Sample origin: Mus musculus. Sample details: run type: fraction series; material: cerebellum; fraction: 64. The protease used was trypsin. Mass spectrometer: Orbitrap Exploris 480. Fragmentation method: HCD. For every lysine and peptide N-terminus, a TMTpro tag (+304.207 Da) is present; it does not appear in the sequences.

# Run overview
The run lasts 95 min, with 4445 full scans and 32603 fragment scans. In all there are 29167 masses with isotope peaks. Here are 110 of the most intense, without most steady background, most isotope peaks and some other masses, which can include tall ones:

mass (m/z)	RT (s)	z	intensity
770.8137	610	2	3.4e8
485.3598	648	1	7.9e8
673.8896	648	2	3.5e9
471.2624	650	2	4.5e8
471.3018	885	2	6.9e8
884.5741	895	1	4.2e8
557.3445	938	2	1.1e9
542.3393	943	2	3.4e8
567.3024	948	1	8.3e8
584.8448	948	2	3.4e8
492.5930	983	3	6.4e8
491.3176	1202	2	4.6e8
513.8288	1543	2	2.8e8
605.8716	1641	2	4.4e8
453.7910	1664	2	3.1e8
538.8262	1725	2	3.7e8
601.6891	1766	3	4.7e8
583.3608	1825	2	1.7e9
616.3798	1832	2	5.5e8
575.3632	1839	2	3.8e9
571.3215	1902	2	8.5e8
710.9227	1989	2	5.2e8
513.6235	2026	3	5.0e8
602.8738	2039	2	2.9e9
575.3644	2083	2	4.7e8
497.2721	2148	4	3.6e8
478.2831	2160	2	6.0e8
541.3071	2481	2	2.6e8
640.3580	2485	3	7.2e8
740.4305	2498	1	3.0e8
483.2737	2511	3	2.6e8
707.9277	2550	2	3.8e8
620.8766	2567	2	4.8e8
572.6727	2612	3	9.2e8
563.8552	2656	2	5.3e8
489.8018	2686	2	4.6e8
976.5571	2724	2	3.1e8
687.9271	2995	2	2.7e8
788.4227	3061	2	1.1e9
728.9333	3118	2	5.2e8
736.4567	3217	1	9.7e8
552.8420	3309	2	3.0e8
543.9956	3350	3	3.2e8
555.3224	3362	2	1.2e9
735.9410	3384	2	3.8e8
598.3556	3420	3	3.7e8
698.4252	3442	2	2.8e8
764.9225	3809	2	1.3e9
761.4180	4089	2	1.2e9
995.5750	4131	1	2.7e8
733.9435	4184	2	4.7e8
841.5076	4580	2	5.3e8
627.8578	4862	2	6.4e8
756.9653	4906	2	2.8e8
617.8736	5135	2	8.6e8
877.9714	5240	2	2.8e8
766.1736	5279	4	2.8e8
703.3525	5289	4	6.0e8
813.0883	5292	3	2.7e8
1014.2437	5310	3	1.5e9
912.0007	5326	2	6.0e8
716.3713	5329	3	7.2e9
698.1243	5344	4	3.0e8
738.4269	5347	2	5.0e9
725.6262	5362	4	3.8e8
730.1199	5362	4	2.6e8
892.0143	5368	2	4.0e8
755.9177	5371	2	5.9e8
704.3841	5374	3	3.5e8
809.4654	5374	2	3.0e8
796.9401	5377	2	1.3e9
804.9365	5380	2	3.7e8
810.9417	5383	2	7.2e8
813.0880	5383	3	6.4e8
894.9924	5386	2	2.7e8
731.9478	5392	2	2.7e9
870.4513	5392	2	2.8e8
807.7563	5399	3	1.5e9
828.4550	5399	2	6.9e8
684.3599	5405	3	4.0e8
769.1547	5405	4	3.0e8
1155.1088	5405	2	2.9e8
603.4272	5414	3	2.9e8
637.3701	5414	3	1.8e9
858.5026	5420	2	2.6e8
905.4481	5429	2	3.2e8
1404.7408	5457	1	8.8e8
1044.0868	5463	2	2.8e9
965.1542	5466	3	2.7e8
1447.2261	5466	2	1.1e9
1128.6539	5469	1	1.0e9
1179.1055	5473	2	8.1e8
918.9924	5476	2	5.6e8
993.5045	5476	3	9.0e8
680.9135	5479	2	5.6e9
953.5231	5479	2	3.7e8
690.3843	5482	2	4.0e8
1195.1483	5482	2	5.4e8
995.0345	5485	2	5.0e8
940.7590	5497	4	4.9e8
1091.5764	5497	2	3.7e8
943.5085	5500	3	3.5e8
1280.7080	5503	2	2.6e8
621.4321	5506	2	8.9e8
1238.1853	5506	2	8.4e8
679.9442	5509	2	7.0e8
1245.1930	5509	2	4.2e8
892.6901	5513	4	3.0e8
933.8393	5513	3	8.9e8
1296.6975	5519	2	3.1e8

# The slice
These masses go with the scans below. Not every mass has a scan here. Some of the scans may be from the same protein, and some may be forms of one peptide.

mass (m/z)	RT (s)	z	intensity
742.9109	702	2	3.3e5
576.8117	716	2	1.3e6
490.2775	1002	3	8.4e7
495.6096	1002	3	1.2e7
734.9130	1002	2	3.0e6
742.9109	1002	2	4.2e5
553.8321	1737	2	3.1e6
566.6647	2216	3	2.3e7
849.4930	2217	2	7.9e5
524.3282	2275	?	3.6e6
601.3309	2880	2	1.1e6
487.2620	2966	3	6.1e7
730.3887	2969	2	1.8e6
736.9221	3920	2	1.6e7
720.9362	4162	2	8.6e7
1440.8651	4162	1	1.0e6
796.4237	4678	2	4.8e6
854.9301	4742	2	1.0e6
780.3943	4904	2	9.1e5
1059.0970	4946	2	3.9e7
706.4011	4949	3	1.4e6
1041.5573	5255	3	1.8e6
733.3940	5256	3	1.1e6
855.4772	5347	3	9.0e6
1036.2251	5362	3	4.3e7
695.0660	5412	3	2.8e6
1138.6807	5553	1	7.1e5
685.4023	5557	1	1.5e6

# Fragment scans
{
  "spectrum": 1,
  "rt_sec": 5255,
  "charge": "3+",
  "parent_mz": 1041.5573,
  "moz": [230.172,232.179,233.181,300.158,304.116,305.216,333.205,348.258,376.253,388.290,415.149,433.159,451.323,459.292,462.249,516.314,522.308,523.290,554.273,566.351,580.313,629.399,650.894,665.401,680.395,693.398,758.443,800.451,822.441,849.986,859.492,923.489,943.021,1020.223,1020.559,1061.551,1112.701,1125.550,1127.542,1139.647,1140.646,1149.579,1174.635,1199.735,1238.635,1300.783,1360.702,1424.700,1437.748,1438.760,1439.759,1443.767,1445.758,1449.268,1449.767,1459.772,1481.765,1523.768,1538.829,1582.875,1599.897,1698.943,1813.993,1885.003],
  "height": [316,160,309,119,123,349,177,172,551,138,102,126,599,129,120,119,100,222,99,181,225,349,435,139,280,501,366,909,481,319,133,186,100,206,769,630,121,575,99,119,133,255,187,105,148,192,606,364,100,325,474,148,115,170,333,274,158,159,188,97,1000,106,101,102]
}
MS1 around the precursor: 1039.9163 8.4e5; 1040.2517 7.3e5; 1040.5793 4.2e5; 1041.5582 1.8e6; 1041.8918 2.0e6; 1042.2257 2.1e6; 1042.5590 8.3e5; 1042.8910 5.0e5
Assignment: AM(+15.99)GIETSDIADVPSDTSKNDK
Match probability: 99%
Protein: 1-phosphatidylinositol 4,5-bisphosphate phosphodiesterase (Plcb4, Q91UZ1)
Peak labels: y9 at 1599.897, y9²⁺ at 800.451, b8-CH4SO at 1061.551, b11-CH4SO at 1360.702, y1 at 451.323, b8 at 1125.550, b1 at 376.253, b4 at 693.398, b5 at 822.441, y6²⁺ at 650.894, b5-CH4SO at 758.443, b11 at 1424.700, whole tag at 305.216, b4-CH4SO at 629.399, y10²⁺ at 849.986, y3 at 680.395, b12-CH4SO at 1459.772, b3 at 580.313, b2 at 523.290, precursor-CH4SO³⁺ at 1020.223, y6 at 1300.783, b9-CH4SO at 1174.635, b6 at 923.489, y2 at 566.351, a1 at 348.258, b12 at 1523.768, b9 at 1238.635, a4 at 665.401, b6-CH4SO at 859.492, b2-CH4SO at 459.292, internal ETSD at 433.159, internal TSD at 304.116, y4 at 1112.701, b3-CH4SO at 516.314, internal GIE at 300.158, y5 at 1199.735, y11 at 1813.993, y12²⁺ at 943.021, y9-NH3 at 1582.875

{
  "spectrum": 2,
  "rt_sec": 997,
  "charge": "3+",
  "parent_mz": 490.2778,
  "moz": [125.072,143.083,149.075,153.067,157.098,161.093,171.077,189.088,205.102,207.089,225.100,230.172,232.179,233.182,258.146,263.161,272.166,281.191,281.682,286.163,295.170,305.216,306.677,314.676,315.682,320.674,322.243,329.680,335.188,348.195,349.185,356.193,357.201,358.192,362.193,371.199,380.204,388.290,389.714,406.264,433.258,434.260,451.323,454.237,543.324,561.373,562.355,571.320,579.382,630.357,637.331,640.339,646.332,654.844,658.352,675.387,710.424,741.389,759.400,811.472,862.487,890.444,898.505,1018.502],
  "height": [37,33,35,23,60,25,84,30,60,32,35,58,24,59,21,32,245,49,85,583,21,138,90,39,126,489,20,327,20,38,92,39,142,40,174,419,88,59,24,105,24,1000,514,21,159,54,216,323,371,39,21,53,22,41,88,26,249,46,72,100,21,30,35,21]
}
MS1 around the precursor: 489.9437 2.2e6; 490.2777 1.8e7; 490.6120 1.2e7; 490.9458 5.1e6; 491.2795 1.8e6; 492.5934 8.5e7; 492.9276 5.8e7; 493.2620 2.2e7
Assignment: EHSTMQK
Match probability: 99%
Protein: 1-phosphatidylinositol 4,5-bisphosphate phosphodiesterase (Plcb4, Q91UZ1)
Peak labels: b1 at 434.260, b2²⁺ at 286.163, y1 at 451.323, b3-H2O²⁺ at 320.674, b4-H2O²⁺ at 371.199, y2 at 579.382, b3²⁺ at 329.680, b2 at 571.320, y3 at 710.424, y2-NH3 at 562.355, a2 at 543.324, whole tag at 305.216, a1 at 406.264, y4 at 811.472, b3 at 658.352, b4²⁺ at 380.204, y2-NH3²⁺ at 281.682, internal ST-H2O at 171.077, b4 at 759.400, y2-H2O at 561.373, b3-H2O at 640.339, b4-H2O at 741.389, a3 at 630.357, y5 at 898.505, internal HS at 225.100, internal HS-H2O at 207.089, b5 at 890.444, internal ST at 189.088, internal ST-CO at 161.093, b6 at 1018.502

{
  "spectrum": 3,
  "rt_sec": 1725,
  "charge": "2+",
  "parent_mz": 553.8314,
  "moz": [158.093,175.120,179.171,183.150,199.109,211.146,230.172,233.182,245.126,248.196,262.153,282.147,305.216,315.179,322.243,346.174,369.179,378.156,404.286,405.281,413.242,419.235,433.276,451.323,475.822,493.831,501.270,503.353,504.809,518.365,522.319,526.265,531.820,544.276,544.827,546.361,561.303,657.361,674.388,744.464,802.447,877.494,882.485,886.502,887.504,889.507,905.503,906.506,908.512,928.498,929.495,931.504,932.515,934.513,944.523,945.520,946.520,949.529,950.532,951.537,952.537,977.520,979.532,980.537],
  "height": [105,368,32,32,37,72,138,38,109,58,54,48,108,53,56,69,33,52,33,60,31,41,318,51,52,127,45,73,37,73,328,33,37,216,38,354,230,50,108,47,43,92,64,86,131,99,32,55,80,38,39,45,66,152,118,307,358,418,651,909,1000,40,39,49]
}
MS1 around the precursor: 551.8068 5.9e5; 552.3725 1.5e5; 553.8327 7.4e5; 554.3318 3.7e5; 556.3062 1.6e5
Assignment: QLPTTSR
Match probability: 99%
Protein: Isoform SERCA3B of Sarcoplasmic/endoplasmic reticulum calcium ATPase 3 (Atp2a3, Q64518-1) (or a close relative)
Peak labels: y1 at 175.120, b2 at 546.361, b1 at 433.276, y5 at 561.303, y5-NH3 at 544.276, y2-NH3 at 245.126, y6 at 674.388, whole tag at 305.216, y1-NH3 at 158.093, a2 at 518.365, y3-NH3 at 346.174, a1 at 405.281, y2 at 262.153, y6-NH3 at 657.361, b4 at 744.464, precursor-H2O²⁺ at 544.827, internal LPTT at 413.242

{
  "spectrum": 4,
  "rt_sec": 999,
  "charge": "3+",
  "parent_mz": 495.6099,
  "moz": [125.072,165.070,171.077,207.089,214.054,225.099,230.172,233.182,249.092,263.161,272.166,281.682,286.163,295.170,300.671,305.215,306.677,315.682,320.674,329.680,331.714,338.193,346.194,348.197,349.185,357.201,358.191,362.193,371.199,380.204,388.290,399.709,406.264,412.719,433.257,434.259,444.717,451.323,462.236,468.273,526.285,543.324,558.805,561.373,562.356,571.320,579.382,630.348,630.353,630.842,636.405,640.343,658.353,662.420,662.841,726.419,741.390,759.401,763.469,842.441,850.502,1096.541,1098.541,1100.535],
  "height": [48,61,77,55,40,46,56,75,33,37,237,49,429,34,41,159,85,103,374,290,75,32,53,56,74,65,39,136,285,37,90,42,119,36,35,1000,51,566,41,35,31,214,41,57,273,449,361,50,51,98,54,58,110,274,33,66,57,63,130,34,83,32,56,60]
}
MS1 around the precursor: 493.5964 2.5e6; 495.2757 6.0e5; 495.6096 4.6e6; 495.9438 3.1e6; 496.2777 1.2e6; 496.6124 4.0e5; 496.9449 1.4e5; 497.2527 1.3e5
Against scan 2, this peptide measures about 16.00 Da heavier. Shared peaks include that scan's b2, b2²⁺, b3, b3²⁺, b4, b4²⁺, y1 and y2. Moved by the same mass: scan 2's y3 to 726.419.
Assignment: EHSTM(+15.99)QK
Match probability: 99%
Protein: 1-phosphatidylinositol 4,5-bisphosphate phosphodiesterase (Plcb4, Q91UZ1)
Peak labels: b1 at 434.259, y1 at 451.323, b2 at 571.320, b2²⁺ at 286.163, b3-H2O²⁺ at 320.674, y2 at 579.382, b3²⁺ at 329.680, b4-H2O²⁺ at 371.199, y3-CH4SO at 662.420, y2-NH3 at 562.356, a2 at 543.324, whole tag at 305.215, y4-CH4SO at 763.469, a1 at 406.264, b3 at 658.353, y5-CH4SO at 850.502, y3 at 726.419, b4 at 759.401, b3-H2O at 640.343, b4-H2O at 741.390, y2-H2O at 561.373, internal HS-H2O at 207.089, b5-H2O²⁺ at 444.717, a3 at 630.353, y2-NH3²⁺ at 281.682, internal HS at 225.099, b4²⁺ at 380.204, b5-CH4SO at 842.441, internal TM(+15.99) at 249.092, y6²⁺ at 526.285

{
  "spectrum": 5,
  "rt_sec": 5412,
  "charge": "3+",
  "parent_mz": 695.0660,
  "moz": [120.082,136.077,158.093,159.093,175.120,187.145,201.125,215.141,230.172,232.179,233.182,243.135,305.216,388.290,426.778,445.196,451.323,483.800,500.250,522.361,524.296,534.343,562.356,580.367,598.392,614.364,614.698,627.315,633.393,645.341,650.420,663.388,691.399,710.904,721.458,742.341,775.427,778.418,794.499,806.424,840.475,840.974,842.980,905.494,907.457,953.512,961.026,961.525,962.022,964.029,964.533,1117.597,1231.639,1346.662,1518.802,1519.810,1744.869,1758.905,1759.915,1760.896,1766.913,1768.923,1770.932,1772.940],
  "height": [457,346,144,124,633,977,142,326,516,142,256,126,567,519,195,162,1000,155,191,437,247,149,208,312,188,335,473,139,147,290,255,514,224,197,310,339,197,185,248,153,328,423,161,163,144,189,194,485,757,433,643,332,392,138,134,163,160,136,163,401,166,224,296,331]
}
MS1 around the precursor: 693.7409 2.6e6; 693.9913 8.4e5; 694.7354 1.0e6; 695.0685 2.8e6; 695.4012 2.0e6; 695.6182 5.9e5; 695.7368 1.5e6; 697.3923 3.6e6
Assignment: KDNPIEDELVFR
Match probability: 99%
Protein: Tripartite motif-containing protein 3 (Trim3, Q9R1R2)
Peak labels: y1 at 175.120, whole tag at 305.216, y5 at 663.388, imm. F at 120.082, y10 at 1231.639, y9 at 1117.597, b7²⁺ at 710.904, b8²⁺ at 775.427, b2²⁺ at 426.778, y6 at 778.418, b3²⁺ at 483.800, y4 at 534.343, y7 at 907.457, y1-NH3 at 158.093, y11 at 1346.662

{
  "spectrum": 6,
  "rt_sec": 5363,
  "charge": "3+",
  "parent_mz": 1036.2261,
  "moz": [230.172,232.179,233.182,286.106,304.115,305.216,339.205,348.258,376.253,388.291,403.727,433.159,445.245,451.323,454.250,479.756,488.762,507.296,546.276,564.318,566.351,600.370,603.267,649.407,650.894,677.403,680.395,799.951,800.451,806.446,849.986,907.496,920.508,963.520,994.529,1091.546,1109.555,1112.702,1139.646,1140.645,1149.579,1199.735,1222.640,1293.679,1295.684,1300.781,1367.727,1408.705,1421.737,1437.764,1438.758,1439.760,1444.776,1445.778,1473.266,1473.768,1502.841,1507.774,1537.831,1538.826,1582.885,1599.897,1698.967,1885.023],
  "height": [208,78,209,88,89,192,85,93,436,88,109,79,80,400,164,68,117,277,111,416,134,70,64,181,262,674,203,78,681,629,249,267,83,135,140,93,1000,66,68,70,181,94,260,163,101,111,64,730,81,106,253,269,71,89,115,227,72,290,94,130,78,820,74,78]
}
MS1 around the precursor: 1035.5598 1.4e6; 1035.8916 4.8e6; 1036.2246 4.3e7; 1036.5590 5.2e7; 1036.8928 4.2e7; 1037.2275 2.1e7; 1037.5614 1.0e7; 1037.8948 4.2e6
Relative to scan 1, this peptide measures about 15.99 Da lighter. The peaks in common include scan 1's y3, y4, y5, y6, y6²⁺, y9, y9²⁺ and y10²⁺. Shifted by that mass: scan 1's b2 to 507.296, b3 to 564.318, b4 to 677.403, b5 to 806.446, b6 to 907.496.
Assignment: AMGIETSDIADVPSDTSKNDK
Match probability: 99%
Protein: 1-phosphatidylinositol 4,5-bisphosphate phosphodiesterase (Plcb4, Q91UZ1)
Peak labels: b8 at 1109.555, y9 at 1599.897, b11 at 1408.705, y9²⁺ at 800.451, b4 at 677.403, b5 at 806.446, b1 at 376.253, b3 at 564.318, y1 at 451.323, b12 at 1507.774, b2 at 507.296, b6 at 907.496, y6²⁺ at 650.894, b9 at 1222.640, y10²⁺ at 849.986, y3 at 680.395, whole tag at 305.216, a4 at 649.407, b10 at 1293.679, b7 at 994.529, y2 at 566.351, y6 at 1300.781, y5 at 1199.735, a1 at 348.258, b8-H2O at 1091.546, internal TSD at 304.115, internal TSD-H2O at 286.106, internal PSDTSK at 920.508, internal ETSD at 433.159, y12 at 1885.023, y10 at 1698.967, y8 at 1502.841, y5²⁺ at 600.370, y4 at 1112.702

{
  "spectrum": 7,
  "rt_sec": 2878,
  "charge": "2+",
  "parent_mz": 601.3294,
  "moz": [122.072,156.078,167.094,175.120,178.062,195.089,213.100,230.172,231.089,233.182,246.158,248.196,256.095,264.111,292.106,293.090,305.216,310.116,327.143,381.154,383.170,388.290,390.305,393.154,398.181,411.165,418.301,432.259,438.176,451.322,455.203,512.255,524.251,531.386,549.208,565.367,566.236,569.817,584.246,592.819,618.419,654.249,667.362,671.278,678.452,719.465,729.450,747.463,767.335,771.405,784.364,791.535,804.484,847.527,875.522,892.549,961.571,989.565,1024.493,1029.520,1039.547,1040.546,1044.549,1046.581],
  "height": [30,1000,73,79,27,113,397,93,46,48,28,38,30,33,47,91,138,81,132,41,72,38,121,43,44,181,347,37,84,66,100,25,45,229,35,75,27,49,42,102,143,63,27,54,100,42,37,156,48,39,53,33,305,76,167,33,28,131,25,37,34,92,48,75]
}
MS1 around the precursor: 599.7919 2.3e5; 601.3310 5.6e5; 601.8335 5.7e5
Assignment: ILSEGANGH
Match probability: 90%
Protein: JNK1/MAPK8-associated membrane protein (Jkamp, Q8BI36)
Peak labels: y1 at 156.078, y2 at 213.100, b1 at 418.301, b5 at 804.484, b2 at 531.386, b6 at 875.522, b4 at 747.463, b3 at 618.419, whole tag at 305.216, y3 at 327.143, b7 at 989.565, a1 at 390.305, y2-H2O at 195.089, precursor-NH3²⁺ at 592.819, y5 at 455.203, y5-NH3 at 438.176, y3-NH3 at 310.116, a6 at 847.527, b8 at 1046.581, y7-NH3 at 654.249, y7 at 671.278, y8 at 784.364, y8-NH3 at 767.335, y4 at 398.181, y6 at 584.246, a4 at 719.465, y4-NH3 at 381.154, b4-H2O at 729.450, a7 at 961.571, y6-H2O at 566.236

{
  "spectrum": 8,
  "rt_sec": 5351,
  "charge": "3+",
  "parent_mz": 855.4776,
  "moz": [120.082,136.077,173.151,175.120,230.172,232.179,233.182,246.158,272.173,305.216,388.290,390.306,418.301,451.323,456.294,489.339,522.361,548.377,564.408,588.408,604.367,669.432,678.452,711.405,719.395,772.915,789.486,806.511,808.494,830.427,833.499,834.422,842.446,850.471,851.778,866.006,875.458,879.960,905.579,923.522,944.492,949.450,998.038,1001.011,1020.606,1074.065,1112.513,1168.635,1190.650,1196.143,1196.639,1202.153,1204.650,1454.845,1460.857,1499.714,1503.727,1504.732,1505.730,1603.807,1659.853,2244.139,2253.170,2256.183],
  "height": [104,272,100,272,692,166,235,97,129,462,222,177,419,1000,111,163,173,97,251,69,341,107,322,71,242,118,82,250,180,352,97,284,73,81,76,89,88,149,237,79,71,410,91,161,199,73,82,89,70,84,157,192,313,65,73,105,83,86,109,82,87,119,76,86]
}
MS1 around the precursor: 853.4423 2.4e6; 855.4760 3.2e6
Assignment: LADDDDYKDVQNLK
Match probability: 99%
Protein: Spectrin alpha chain, erythrocytic 1 (Spta1, P08032)
Peak labels: y1 at 451.323, whole tag at 305.216, b1 at 418.301, b6 at 949.450, b9²⁺ at 830.427, b3 at 604.367, y3 at 678.452, b5 at 834.422, imm. Y at 136.077, y2 at 564.408, y4 at 806.511, b4 at 719.395, y5 at 905.579, y6 at 1020.606, y8²⁺ at 808.494, a1 at 390.306, b2 at 489.339, b12²⁺ at 1001.011, b10²⁺ at 879.960, b8²⁺ at 772.915, y9²⁺ at 866.006, b9 at 1659.853, b7 at 1112.513, y4-NH3 at 789.486, y10²⁺ at 923.522, y13²⁺ at 1074.065, internal DYK at 711.405

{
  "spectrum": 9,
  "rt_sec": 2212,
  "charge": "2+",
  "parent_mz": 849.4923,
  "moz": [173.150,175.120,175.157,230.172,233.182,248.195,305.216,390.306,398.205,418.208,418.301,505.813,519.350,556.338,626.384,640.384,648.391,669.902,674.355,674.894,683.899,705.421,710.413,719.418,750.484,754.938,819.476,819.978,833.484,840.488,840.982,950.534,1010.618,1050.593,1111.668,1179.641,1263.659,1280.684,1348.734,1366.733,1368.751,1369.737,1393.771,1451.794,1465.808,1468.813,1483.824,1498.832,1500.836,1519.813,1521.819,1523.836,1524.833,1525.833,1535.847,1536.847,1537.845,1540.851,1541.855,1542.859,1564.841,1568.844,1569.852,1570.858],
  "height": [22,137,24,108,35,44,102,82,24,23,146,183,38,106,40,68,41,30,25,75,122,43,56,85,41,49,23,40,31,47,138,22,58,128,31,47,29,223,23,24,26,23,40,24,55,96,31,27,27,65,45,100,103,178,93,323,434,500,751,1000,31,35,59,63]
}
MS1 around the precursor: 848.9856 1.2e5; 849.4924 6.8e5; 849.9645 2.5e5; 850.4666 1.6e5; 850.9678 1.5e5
Assignment: ITEAEKNER
Match probability: 99%
Protein: Ezrin (Ezr, P26040)
Peak labels: y8 at 1280.684, b1 at 418.301, precursor-NH3²⁺ at 840.982, y1 at 175.120, y6 at 1050.593, whole tag at 305.216, a1 at 390.306, precursor-H2O²⁺ at 840.488, y7 at 1179.641, b3 at 648.391, b2 at 519.350, y4-NH3 at 833.484, y8-NH3 at 1263.659, y3 at 418.208

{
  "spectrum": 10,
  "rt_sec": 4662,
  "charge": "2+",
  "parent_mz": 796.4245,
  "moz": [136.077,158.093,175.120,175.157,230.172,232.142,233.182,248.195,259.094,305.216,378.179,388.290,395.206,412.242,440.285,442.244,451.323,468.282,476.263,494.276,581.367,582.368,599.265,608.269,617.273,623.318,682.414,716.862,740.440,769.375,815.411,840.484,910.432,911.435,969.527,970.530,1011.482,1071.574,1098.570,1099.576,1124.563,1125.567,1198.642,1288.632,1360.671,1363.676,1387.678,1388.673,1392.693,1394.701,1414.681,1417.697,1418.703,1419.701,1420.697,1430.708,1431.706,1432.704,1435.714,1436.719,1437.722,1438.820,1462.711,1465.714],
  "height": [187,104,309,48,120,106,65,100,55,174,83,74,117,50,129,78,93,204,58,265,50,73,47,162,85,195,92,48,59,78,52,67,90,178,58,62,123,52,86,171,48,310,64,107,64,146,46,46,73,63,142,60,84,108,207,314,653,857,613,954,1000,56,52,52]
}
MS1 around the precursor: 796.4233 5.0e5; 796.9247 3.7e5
Assignment: YLTGTEEVYGR
Match probability: 99%
Protein: Protein FAM171B (Fam171b, Q14CH0)
Peak labels: y1 at 175.120, y4 at 494.276, b1 at 468.282, y5 at 623.318, imm. Y at 136.077, whole tag at 305.216, a1 at 440.285, y9 at 1011.482, y3 at 395.206, y2 at 232.142, y1-NH3 at 158.093, b3 at 682.414, y8 at 910.432, b7 at 1098.570, y3-NH3 at 378.179, b5 at 840.484, b6 13C at 970.530, b6 at 969.527, y4-H2O at 476.263, b2 at 581.367, y10 at 1124.563

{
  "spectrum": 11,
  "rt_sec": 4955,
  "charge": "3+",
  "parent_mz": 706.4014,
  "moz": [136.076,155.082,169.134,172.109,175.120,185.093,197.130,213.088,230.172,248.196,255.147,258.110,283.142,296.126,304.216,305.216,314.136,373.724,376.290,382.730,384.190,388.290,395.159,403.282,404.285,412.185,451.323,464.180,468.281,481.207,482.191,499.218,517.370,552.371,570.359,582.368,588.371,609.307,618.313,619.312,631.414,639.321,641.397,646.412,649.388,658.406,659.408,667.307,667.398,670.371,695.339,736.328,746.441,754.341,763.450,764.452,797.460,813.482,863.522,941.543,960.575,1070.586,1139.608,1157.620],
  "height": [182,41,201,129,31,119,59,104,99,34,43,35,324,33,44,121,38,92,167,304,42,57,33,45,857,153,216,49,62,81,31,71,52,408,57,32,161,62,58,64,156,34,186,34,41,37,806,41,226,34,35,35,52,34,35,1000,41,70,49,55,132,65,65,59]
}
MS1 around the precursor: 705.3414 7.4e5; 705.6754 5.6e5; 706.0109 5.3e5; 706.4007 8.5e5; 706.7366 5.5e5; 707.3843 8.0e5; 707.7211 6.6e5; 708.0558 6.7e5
Assignment: VPSAPGQESPVPDTK
Match probability: 99%
Protein: Microtubule-associated protein 1A (Map1a, Q9QYR6)
Peak labels: y4 at 764.452, b1 at 404.285, b4 at 659.408, y2 at 552.371, internal PGQ at 283.142, y4²⁺ at 382.730, y3 at 667.398, y1 at 451.323, internal PV-CO at 169.134, b4-H2O at 641.397, a1 at 376.290, b3 at 588.371, a4 at 631.414, internal PGQE at 412.185, y6 at 960.575, whole tag at 305.216, internal PS at 185.093, internal PD at 213.088, y4-H2O²⁺ at 373.724, internal PGQES at 499.218, b6 at 813.482, b8 at 1070.586, b9-H2O at 1139.608, b9 at 1157.620, internal PV at 197.130, b3-H2O at 570.359, b7 at 941.543, y4-H2O at 746.441, y5 at 863.522, internal PG at 155.082, y3-H2O at 649.388, internal ESP at 314.136, internal QE at 258.110, internal ESP-H2O at 296.126

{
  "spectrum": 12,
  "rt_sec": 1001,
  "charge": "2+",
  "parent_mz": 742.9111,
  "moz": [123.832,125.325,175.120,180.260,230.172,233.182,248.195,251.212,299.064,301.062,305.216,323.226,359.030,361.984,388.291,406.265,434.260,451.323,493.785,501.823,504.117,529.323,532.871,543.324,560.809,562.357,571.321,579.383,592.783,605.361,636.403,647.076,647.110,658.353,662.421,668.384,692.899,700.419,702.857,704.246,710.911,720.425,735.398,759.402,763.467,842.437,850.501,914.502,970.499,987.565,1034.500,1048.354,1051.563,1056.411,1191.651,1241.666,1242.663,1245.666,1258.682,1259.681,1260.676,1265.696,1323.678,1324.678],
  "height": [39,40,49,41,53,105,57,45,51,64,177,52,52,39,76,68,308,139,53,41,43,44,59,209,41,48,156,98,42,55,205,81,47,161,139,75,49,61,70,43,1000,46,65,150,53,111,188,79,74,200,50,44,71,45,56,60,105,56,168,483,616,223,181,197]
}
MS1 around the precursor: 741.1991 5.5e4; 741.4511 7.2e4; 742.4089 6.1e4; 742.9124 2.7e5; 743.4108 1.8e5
Same neutral mass as scan 4, in a different charge state and at about the same time. The peaks in common include that scan's b1, b2, b3, b4, y1 and y2.
Assignment: EHSTM(+15.99)QK
Match probability: 99%
Protein: 1-phosphatidylinositol 4,5-bisphosphate phosphodiesterase (Plcb4, Q91UZ1)
Peak labels: precursor-CH4SO²⁺ at 710.911, b1 at 434.260, a2 at 543.324, y6-CH4SO at 987.565, y5-CH4SO at 850.501, whole tag at 305.216, b3 at 658.353, b2 at 571.321, b4 at 759.402, y3-CH4SO at 662.421, y1 at 451.323, b5-CH4SO at 842.437, y2 at 579.383, y5 at 914.502, b6-CH4SO at 970.499, y6 at 1051.563, a1 at 406.265, y4-CH4SO at 763.467, b6 at 1034.500, y2-NH3 at 562.357

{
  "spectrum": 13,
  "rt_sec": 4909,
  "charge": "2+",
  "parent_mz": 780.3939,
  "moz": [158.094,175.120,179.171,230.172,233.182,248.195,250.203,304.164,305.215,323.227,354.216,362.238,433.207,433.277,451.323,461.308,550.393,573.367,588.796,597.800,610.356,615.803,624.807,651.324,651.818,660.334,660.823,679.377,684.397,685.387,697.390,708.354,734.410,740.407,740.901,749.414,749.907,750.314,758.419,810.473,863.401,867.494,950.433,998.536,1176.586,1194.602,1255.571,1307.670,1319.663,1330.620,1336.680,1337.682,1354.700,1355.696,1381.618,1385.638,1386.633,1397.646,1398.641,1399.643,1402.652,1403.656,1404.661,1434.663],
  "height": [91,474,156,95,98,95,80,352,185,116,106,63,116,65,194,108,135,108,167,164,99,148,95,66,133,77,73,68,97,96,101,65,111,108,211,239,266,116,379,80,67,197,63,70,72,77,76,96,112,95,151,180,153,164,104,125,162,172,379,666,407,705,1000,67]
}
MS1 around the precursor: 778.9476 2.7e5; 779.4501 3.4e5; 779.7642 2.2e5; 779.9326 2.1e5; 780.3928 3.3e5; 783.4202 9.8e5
Assignment: GFTSLGMEEER
Match probability: 99%
Protein: Conserved oligomeric Golgi complex subunit 3 (Cog3, Q8CI04)
Peak labels: y1 at 175.120, y2 at 304.164, b6 at 867.494, whole tag at 305.215, y6 at 750.314, y3 at 433.207, b4 at 697.390, b3 at 610.356, y1-NH3 at 158.094, b5 at 810.473, b7 at 998.536, b4-H2O at 679.377, y7 at 863.401, b1 at 362.238, y8 at 950.433

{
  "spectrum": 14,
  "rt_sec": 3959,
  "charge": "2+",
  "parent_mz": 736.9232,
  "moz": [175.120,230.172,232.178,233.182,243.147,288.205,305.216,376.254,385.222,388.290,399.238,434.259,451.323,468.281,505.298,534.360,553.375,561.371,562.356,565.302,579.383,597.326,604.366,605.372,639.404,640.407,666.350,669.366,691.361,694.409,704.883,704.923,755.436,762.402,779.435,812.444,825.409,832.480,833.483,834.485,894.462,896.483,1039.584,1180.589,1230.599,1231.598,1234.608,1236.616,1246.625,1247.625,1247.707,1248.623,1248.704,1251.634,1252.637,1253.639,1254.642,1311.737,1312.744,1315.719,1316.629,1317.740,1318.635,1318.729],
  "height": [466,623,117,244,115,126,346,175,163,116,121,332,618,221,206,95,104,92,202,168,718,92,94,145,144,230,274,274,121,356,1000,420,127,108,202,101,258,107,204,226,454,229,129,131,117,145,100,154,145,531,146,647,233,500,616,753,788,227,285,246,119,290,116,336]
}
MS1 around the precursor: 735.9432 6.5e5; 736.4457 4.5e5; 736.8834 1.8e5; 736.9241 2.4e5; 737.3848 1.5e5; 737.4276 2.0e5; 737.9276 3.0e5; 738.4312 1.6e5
Assignment: EMTLDQK
Match probability: 99%
Protein: Microtubule-associated protein 1A (Map1a, Q9QYR6)
Peak labels: y2 at 579.383, y1 at 451.323, b5 at 894.462, y3 at 694.409, whole tag at 305.216, b1 at 434.259, b3 at 666.350, b4 at 779.435, y2-NH3 at 562.356, b2 at 565.302, y6 at 1039.584, y2-H2O at 561.371

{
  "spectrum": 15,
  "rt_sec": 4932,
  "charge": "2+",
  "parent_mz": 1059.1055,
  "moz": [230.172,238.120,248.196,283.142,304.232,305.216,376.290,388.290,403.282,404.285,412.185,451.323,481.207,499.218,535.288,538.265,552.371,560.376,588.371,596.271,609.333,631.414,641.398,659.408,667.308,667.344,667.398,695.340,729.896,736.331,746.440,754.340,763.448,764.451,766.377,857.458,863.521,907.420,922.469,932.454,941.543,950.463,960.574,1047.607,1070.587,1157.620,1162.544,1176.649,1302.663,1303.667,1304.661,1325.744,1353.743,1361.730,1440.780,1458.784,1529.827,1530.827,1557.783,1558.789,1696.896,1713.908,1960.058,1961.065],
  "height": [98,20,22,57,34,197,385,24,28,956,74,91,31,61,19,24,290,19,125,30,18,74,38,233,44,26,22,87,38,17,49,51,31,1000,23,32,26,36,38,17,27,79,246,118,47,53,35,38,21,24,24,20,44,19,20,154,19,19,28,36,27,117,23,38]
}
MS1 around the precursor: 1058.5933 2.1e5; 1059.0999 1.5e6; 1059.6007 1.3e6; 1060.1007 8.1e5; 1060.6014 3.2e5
Same neutral mass as scan 11, at another charge and at about the same time. The peaks in common include scan 11's b8, b9, y1, y2, y3, y4, y5 and y6.
Assignment: VPSAPGQESPVPDTK
Match probability: 90%
Protein: Microtubule-associated protein 1A (Map1a, Q9QYR6)
Peak labels: y4 at 764.451, b1 at 404.285, a1 at 376.290, y2 at 552.371, y6 at 960.574, b4 at 659.408, whole tag at 305.216, y11 at 1458.784, b3 at 588.371, y7 at 1047.607, y14 at 1713.908, y1 at 451.323, internal PGQE at 412.185, a4 at 631.414, internal PGQES at 499.218, internal PGQ at 283.142, b9 at 1157.620, y4-H2O at 746.440, b8 at 1070.587, b11 at 1353.743, y8 at 1176.649, b4-H2O at 641.398, y11²⁺ at 729.896, y14²⁺ at 857.458, internal PGQESP at 596.271, b7 at 941.543, y5 at 863.521, internal PSAPGQ at 538.265, y3 at 667.398, a11 at 1325.744, y11-H2O at 1440.780, y12 13C at 1530.827, y10 at 1361.730, y12 at 1529.827, a3 at 560.376

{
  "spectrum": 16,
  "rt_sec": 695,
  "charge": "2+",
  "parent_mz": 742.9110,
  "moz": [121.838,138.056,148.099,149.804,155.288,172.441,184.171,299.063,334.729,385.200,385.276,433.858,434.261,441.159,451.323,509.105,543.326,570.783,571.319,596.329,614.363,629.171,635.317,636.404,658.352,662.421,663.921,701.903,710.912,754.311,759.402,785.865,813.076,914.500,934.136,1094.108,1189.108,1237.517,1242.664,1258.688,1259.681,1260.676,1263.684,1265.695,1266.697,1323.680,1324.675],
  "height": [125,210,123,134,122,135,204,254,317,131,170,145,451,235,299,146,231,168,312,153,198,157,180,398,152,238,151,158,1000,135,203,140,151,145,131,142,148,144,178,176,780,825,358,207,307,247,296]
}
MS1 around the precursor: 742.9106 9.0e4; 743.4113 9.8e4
Same precursor as scan 12, but 5 min earlier. The peaks in common include scan 12's b1, b2, b3, b4, y1 and y5.
Assignment: EHSTM(+15.99)QK
Match probability: 98%
Protein: 1-phosphatidylinositol 4,5-bisphosphate phosphodiesterase (Plcb4, Q91UZ1)
Peak labels: precursor-CH4SO²⁺ at 710.912, b1 at 434.261, b2 at 571.319, y1 at 451.323, y3-CH4SO at 662.421, a2 at 543.326, b4 at 759.402, b3 at 658.352, y5 at 914.500

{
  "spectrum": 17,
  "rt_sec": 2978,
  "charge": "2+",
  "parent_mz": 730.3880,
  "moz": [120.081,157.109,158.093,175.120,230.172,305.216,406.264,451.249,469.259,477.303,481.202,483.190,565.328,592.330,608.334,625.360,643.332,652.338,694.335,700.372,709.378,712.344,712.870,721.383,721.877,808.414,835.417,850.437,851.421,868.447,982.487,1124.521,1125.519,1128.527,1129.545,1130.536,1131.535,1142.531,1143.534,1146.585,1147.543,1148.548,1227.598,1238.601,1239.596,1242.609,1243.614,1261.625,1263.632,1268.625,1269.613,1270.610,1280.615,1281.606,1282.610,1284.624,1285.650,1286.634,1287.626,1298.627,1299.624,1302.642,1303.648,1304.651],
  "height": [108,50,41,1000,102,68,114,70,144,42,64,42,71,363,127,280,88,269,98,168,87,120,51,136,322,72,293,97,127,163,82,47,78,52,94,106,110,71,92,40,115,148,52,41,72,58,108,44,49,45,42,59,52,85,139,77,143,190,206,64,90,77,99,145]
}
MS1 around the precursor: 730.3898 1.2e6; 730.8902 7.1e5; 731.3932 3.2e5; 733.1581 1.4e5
Assignment: TADQDFFRR
Match probability: 99%
Protein: Microtubule-associated protein 1A (Map1a, Q9QYR6)
Peak labels: y1 at 175.120, b3 at 592.330, precursor-NH3²⁺ at 721.877, b5 at 835.417, y4 at 625.360, y6 at 868.447, b8 at 1285.650, precursor-H2O²⁺ at 721.383, y6-NH3 at 851.421, y4-NH3 at 608.334, b1 at 406.264, imm. F at 120.081, y6-H2O at 850.437, b7 at 1129.545, b8²⁺ at 643.332, b6 at 982.487, internal FFR at 451.249, whole tag at 305.216, y1-H2O at 157.109, b8-NH3 at 1268.625, b2 at 477.303, y1-NH3 at 158.093

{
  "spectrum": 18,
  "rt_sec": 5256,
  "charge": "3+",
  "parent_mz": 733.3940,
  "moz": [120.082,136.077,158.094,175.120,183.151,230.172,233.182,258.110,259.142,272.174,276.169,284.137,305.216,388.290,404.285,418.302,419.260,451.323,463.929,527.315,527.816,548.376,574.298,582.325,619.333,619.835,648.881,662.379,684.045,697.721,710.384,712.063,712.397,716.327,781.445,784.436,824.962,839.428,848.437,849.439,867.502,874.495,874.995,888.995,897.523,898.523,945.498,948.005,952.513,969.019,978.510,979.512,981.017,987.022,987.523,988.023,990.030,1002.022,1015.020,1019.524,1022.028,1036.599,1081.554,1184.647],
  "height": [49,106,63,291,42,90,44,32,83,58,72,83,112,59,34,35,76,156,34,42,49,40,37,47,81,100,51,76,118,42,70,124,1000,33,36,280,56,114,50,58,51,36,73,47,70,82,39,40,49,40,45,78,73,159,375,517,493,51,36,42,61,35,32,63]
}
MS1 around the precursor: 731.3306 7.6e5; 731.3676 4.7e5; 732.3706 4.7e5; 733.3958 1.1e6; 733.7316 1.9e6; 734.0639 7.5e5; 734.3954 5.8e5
Assignment: NYQELERIPLSQM(+15.99)TR
Match probability: 99%
Protein: Selenoprotein M (Selenom, Q8VHC3)
Peak labels: y1 at 175.120, y7-CH4SO at 784.436, precursor-CH4SO³⁺ at 712.063, b4 at 839.428, whole tag at 305.216, imm. Y at 136.077, b7²⁺ 13C at 619.835, y2-NH3 at 259.142, b7²⁺ at 619.333, b1 at 419.260, y2 at 276.169, b3 at 710.384, y8-CH4SO at 897.523, y1-NH3 at 158.094, y7 at 848.437, b5 at 952.513, b2 at 582.325, y5-CH4SO at 574.298, b6 at 1081.554

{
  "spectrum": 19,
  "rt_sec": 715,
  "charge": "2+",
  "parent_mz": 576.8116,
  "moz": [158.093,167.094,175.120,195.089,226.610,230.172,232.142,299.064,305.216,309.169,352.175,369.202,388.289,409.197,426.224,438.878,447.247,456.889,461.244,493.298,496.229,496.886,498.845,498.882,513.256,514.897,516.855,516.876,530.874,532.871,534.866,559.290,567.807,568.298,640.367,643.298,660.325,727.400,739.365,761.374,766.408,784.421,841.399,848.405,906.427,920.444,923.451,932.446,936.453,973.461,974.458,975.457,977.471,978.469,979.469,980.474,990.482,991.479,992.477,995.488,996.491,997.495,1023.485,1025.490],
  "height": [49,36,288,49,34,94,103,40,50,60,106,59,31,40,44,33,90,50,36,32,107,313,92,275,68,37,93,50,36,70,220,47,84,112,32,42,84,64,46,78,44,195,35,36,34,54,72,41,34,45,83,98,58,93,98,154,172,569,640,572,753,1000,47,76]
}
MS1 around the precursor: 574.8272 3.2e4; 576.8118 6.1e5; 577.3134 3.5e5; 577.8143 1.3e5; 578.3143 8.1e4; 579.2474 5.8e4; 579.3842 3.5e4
Assignment: STFSGHGR
Match probability: 99%
Protein: Lysosomal alpha-glucosidase (Gaa, P70699)
Peak labels: y1 at 175.120, b5 at 784.421, precursor-NH3²⁺ at 568.298, y5-NH3 at 496.229, y3-NH3 at 352.175, y2 at 232.142, y6 at 660.325, precursor-H2O²⁺ at 567.807, y7 at 761.374, y5 at 513.256, b4 at 727.400, y3 at 369.202, whole tag at 305.216, y1-NH3 at 158.093, y4 at 426.224, b5-H2O at 766.408, y6-NH3 at 643.298, y4-NH3 at 409.197, b6²⁺ at 461.244, b2 at 493.298, b3 at 640.367

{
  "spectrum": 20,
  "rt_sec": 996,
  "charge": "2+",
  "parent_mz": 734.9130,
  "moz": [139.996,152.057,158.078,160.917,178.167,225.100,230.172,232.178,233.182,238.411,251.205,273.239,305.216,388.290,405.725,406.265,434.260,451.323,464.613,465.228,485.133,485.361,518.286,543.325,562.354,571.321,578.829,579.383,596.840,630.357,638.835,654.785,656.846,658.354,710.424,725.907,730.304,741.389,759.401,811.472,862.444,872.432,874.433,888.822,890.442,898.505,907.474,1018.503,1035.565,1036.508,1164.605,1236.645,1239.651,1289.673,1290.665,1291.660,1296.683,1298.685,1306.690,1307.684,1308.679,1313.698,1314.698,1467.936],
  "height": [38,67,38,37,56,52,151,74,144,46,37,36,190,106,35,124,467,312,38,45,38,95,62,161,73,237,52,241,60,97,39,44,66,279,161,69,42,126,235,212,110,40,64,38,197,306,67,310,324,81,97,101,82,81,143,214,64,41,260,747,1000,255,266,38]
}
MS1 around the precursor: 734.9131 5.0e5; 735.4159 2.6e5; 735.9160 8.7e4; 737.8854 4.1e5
The same neutral mass as scan 2, at another charge and at about the same time. The peaks in common include scan 2's b4, b5, b6, y1, y2, y3, y4 and y5.
Assignment: EHSTMQK
Match probability: 99%
Protein: 1-phosphatidylinositol 4,5-bisphosphate phosphodiesterase (Plcb4, Q91UZ1)
Peak labels: b1 at 434.260, y6 at 1035.565, y1 at 451.323, b6 at 1018.503, y5 at 898.505, b3 at 658.354, y2 at 579.383, b2 at 571.321, b4 at 759.401, y4 at 811.472, b5 at 890.442, whole tag at 305.216, a2 at 543.325, y3 at 710.424, b4-H2O at 741.389, a1 at 406.265, a5 at 862.444, a3 at 630.357, y2-NH3 at 562.354, precursor-H2O²⁺ at 725.907, y6²⁺ at 518.286, internal HS at 225.100, b5-H2O at 872.432

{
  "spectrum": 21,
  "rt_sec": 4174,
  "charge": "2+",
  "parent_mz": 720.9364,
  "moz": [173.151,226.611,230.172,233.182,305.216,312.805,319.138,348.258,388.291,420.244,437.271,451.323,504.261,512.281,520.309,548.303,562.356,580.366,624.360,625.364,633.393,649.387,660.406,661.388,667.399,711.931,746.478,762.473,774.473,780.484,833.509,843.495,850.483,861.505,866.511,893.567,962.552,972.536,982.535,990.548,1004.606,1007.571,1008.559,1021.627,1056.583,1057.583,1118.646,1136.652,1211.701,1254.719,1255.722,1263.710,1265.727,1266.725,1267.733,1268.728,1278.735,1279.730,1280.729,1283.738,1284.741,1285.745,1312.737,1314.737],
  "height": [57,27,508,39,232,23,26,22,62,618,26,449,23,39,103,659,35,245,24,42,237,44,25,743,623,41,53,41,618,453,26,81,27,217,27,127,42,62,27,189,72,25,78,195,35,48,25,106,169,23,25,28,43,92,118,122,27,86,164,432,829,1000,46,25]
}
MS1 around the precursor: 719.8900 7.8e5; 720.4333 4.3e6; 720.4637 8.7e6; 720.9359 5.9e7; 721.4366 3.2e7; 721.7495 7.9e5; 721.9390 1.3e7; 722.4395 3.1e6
Assignment: DQILSEK
Match probability: 99%
Protein: Microtubule-associated protein 1A (Map1a, Q9QYR6)
Peak labels: b3 at 661.388, b2 at 548.303, y3 at 667.399, b1 at 420.244, b4 at 774.473, y4 at 780.484, y1 at 451.323, y2 at 580.366, a3 at 633.393, whole tag at 305.216, b5 at 861.505, y6 at 1021.627, b6 at 990.548, y5 at 893.567, a2 at 520.309, b5-H2O at 843.495, y6-NH3 at 1004.606, b6-H2O at 972.536, a4 at 746.478, y3-H2O at 649.387, a6 at 962.552, precursor-H2O²⁺ at 711.931, y4-H2O at 762.473, y2-H2O at 562.356, a5 at 833.509

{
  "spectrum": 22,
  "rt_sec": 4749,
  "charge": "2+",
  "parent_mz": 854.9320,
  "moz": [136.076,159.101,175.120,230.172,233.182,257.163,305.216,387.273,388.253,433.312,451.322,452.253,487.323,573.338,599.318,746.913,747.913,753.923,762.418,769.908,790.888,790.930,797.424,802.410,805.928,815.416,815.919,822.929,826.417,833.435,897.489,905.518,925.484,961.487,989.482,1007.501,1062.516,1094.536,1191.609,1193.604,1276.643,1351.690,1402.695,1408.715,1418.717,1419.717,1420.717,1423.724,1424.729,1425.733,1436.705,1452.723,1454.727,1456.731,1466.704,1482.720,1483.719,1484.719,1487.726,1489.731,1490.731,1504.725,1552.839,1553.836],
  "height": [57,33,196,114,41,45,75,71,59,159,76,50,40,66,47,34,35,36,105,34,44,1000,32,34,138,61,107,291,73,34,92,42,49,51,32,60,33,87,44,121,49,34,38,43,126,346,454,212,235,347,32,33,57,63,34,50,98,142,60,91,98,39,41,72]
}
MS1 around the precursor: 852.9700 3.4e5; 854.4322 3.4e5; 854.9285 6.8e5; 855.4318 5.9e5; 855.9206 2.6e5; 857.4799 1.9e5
Assignment: M(+15.99)VSGMYM(+15.99)GELVR
Match probability: 90%
Protein: Hexokinase-1 (Hk1, P17710)
Peak labels: precursor-CH4SO²⁺ at 822.929, y1 at 175.120, y11-CH4SO at 1193.604, b5-CH4SO at 762.418, y10-CH4SO at 1094.536, whole tag at 305.216, b5 at 826.417, y3 at 387.273, y5 at 573.338, y9-CH4SO at 1007.501, imm. Y at 136.076, a6 at 961.487, b1 at 452.253, b6-CH4SO at 925.484, y2-NH3 at 257.163, b2-CH4SO at 487.323, b6 at 989.482

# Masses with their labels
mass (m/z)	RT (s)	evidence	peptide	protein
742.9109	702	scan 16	EHSTM(+15.99)QK	Plcb4
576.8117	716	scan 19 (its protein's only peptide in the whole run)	STFSGHGR	Gaa (rests on one peptide)
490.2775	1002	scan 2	EHSTMQK	Plcb4
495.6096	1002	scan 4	EHSTM(+15.99)QK	Plcb4
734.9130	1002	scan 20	EHSTMQK	Plcb4
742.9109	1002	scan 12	EHSTM(+15.99)QK	Plcb4
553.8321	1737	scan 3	QLPTTSR	Atp2a3 (or a close relative)
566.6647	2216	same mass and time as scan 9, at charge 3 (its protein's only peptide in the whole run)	ITEAEKNER	Ezr (rests on one peptide)
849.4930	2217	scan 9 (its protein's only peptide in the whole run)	ITEAEKNER	Ezr (rests on one peptide)
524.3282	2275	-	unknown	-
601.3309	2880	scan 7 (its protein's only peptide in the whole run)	ILSEGANGH	Jkamp (rests on one peptide)
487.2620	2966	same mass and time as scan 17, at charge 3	TADQDFFRR	Map1a
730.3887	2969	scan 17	TADQDFFRR	Map1a
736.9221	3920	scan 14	EMTLDQK	Map1a
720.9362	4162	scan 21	DQILSEK	Map1a
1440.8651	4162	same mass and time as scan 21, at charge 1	DQILSEK	Map1a
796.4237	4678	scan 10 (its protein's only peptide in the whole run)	YLTGTEEVYGR	Fam171b (rests on one peptide)
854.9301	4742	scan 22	M(+15.99)VSGMYM(+15.99)GELVR	Hk1
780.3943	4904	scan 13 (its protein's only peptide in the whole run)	GFTSLGMEEER	Cog3 (rests on one peptide)
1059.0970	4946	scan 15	VPSAPGQESPVPDTK	Map1a
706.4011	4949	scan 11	VPSAPGQESPVPDTK	Map1a
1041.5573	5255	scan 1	AM(+15.99)GIETSDIADVPSDTSKNDK	Plcb4
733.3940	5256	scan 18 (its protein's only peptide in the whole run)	NYQELERIPLSQM(+15.99)TR	Selenom (rests on one peptide)
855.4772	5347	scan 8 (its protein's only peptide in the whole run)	LADDDDYKDVQNLK	Spta1 (rests on one peptide)
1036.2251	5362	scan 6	AMGIETSDIADVPSDTSKNDK	Plcb4
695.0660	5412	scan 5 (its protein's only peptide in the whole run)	KDNPIEDELVFR	Trim3 (rests on one peptide)
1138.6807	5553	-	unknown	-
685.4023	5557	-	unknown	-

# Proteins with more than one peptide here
- Scans 1, 2, 4, 6, 12, 16 and 20: 2 peptides of 1-phosphatidylinositol 4,5-bisphosphate phosphodiesterase (Plcb4, Q91UZ1). These scans cover residues 854-874 and 949-955 of its 1175 residues.
- Scans 11, 14, 15, 17 and 21: 4 peptides of Microtubule-associated protein 1A (Map1a, Q9QYR6). These scans cover residues 1356-1362, 1573-1579, 1781-1795 and 2679-2687 of its 2776 residues.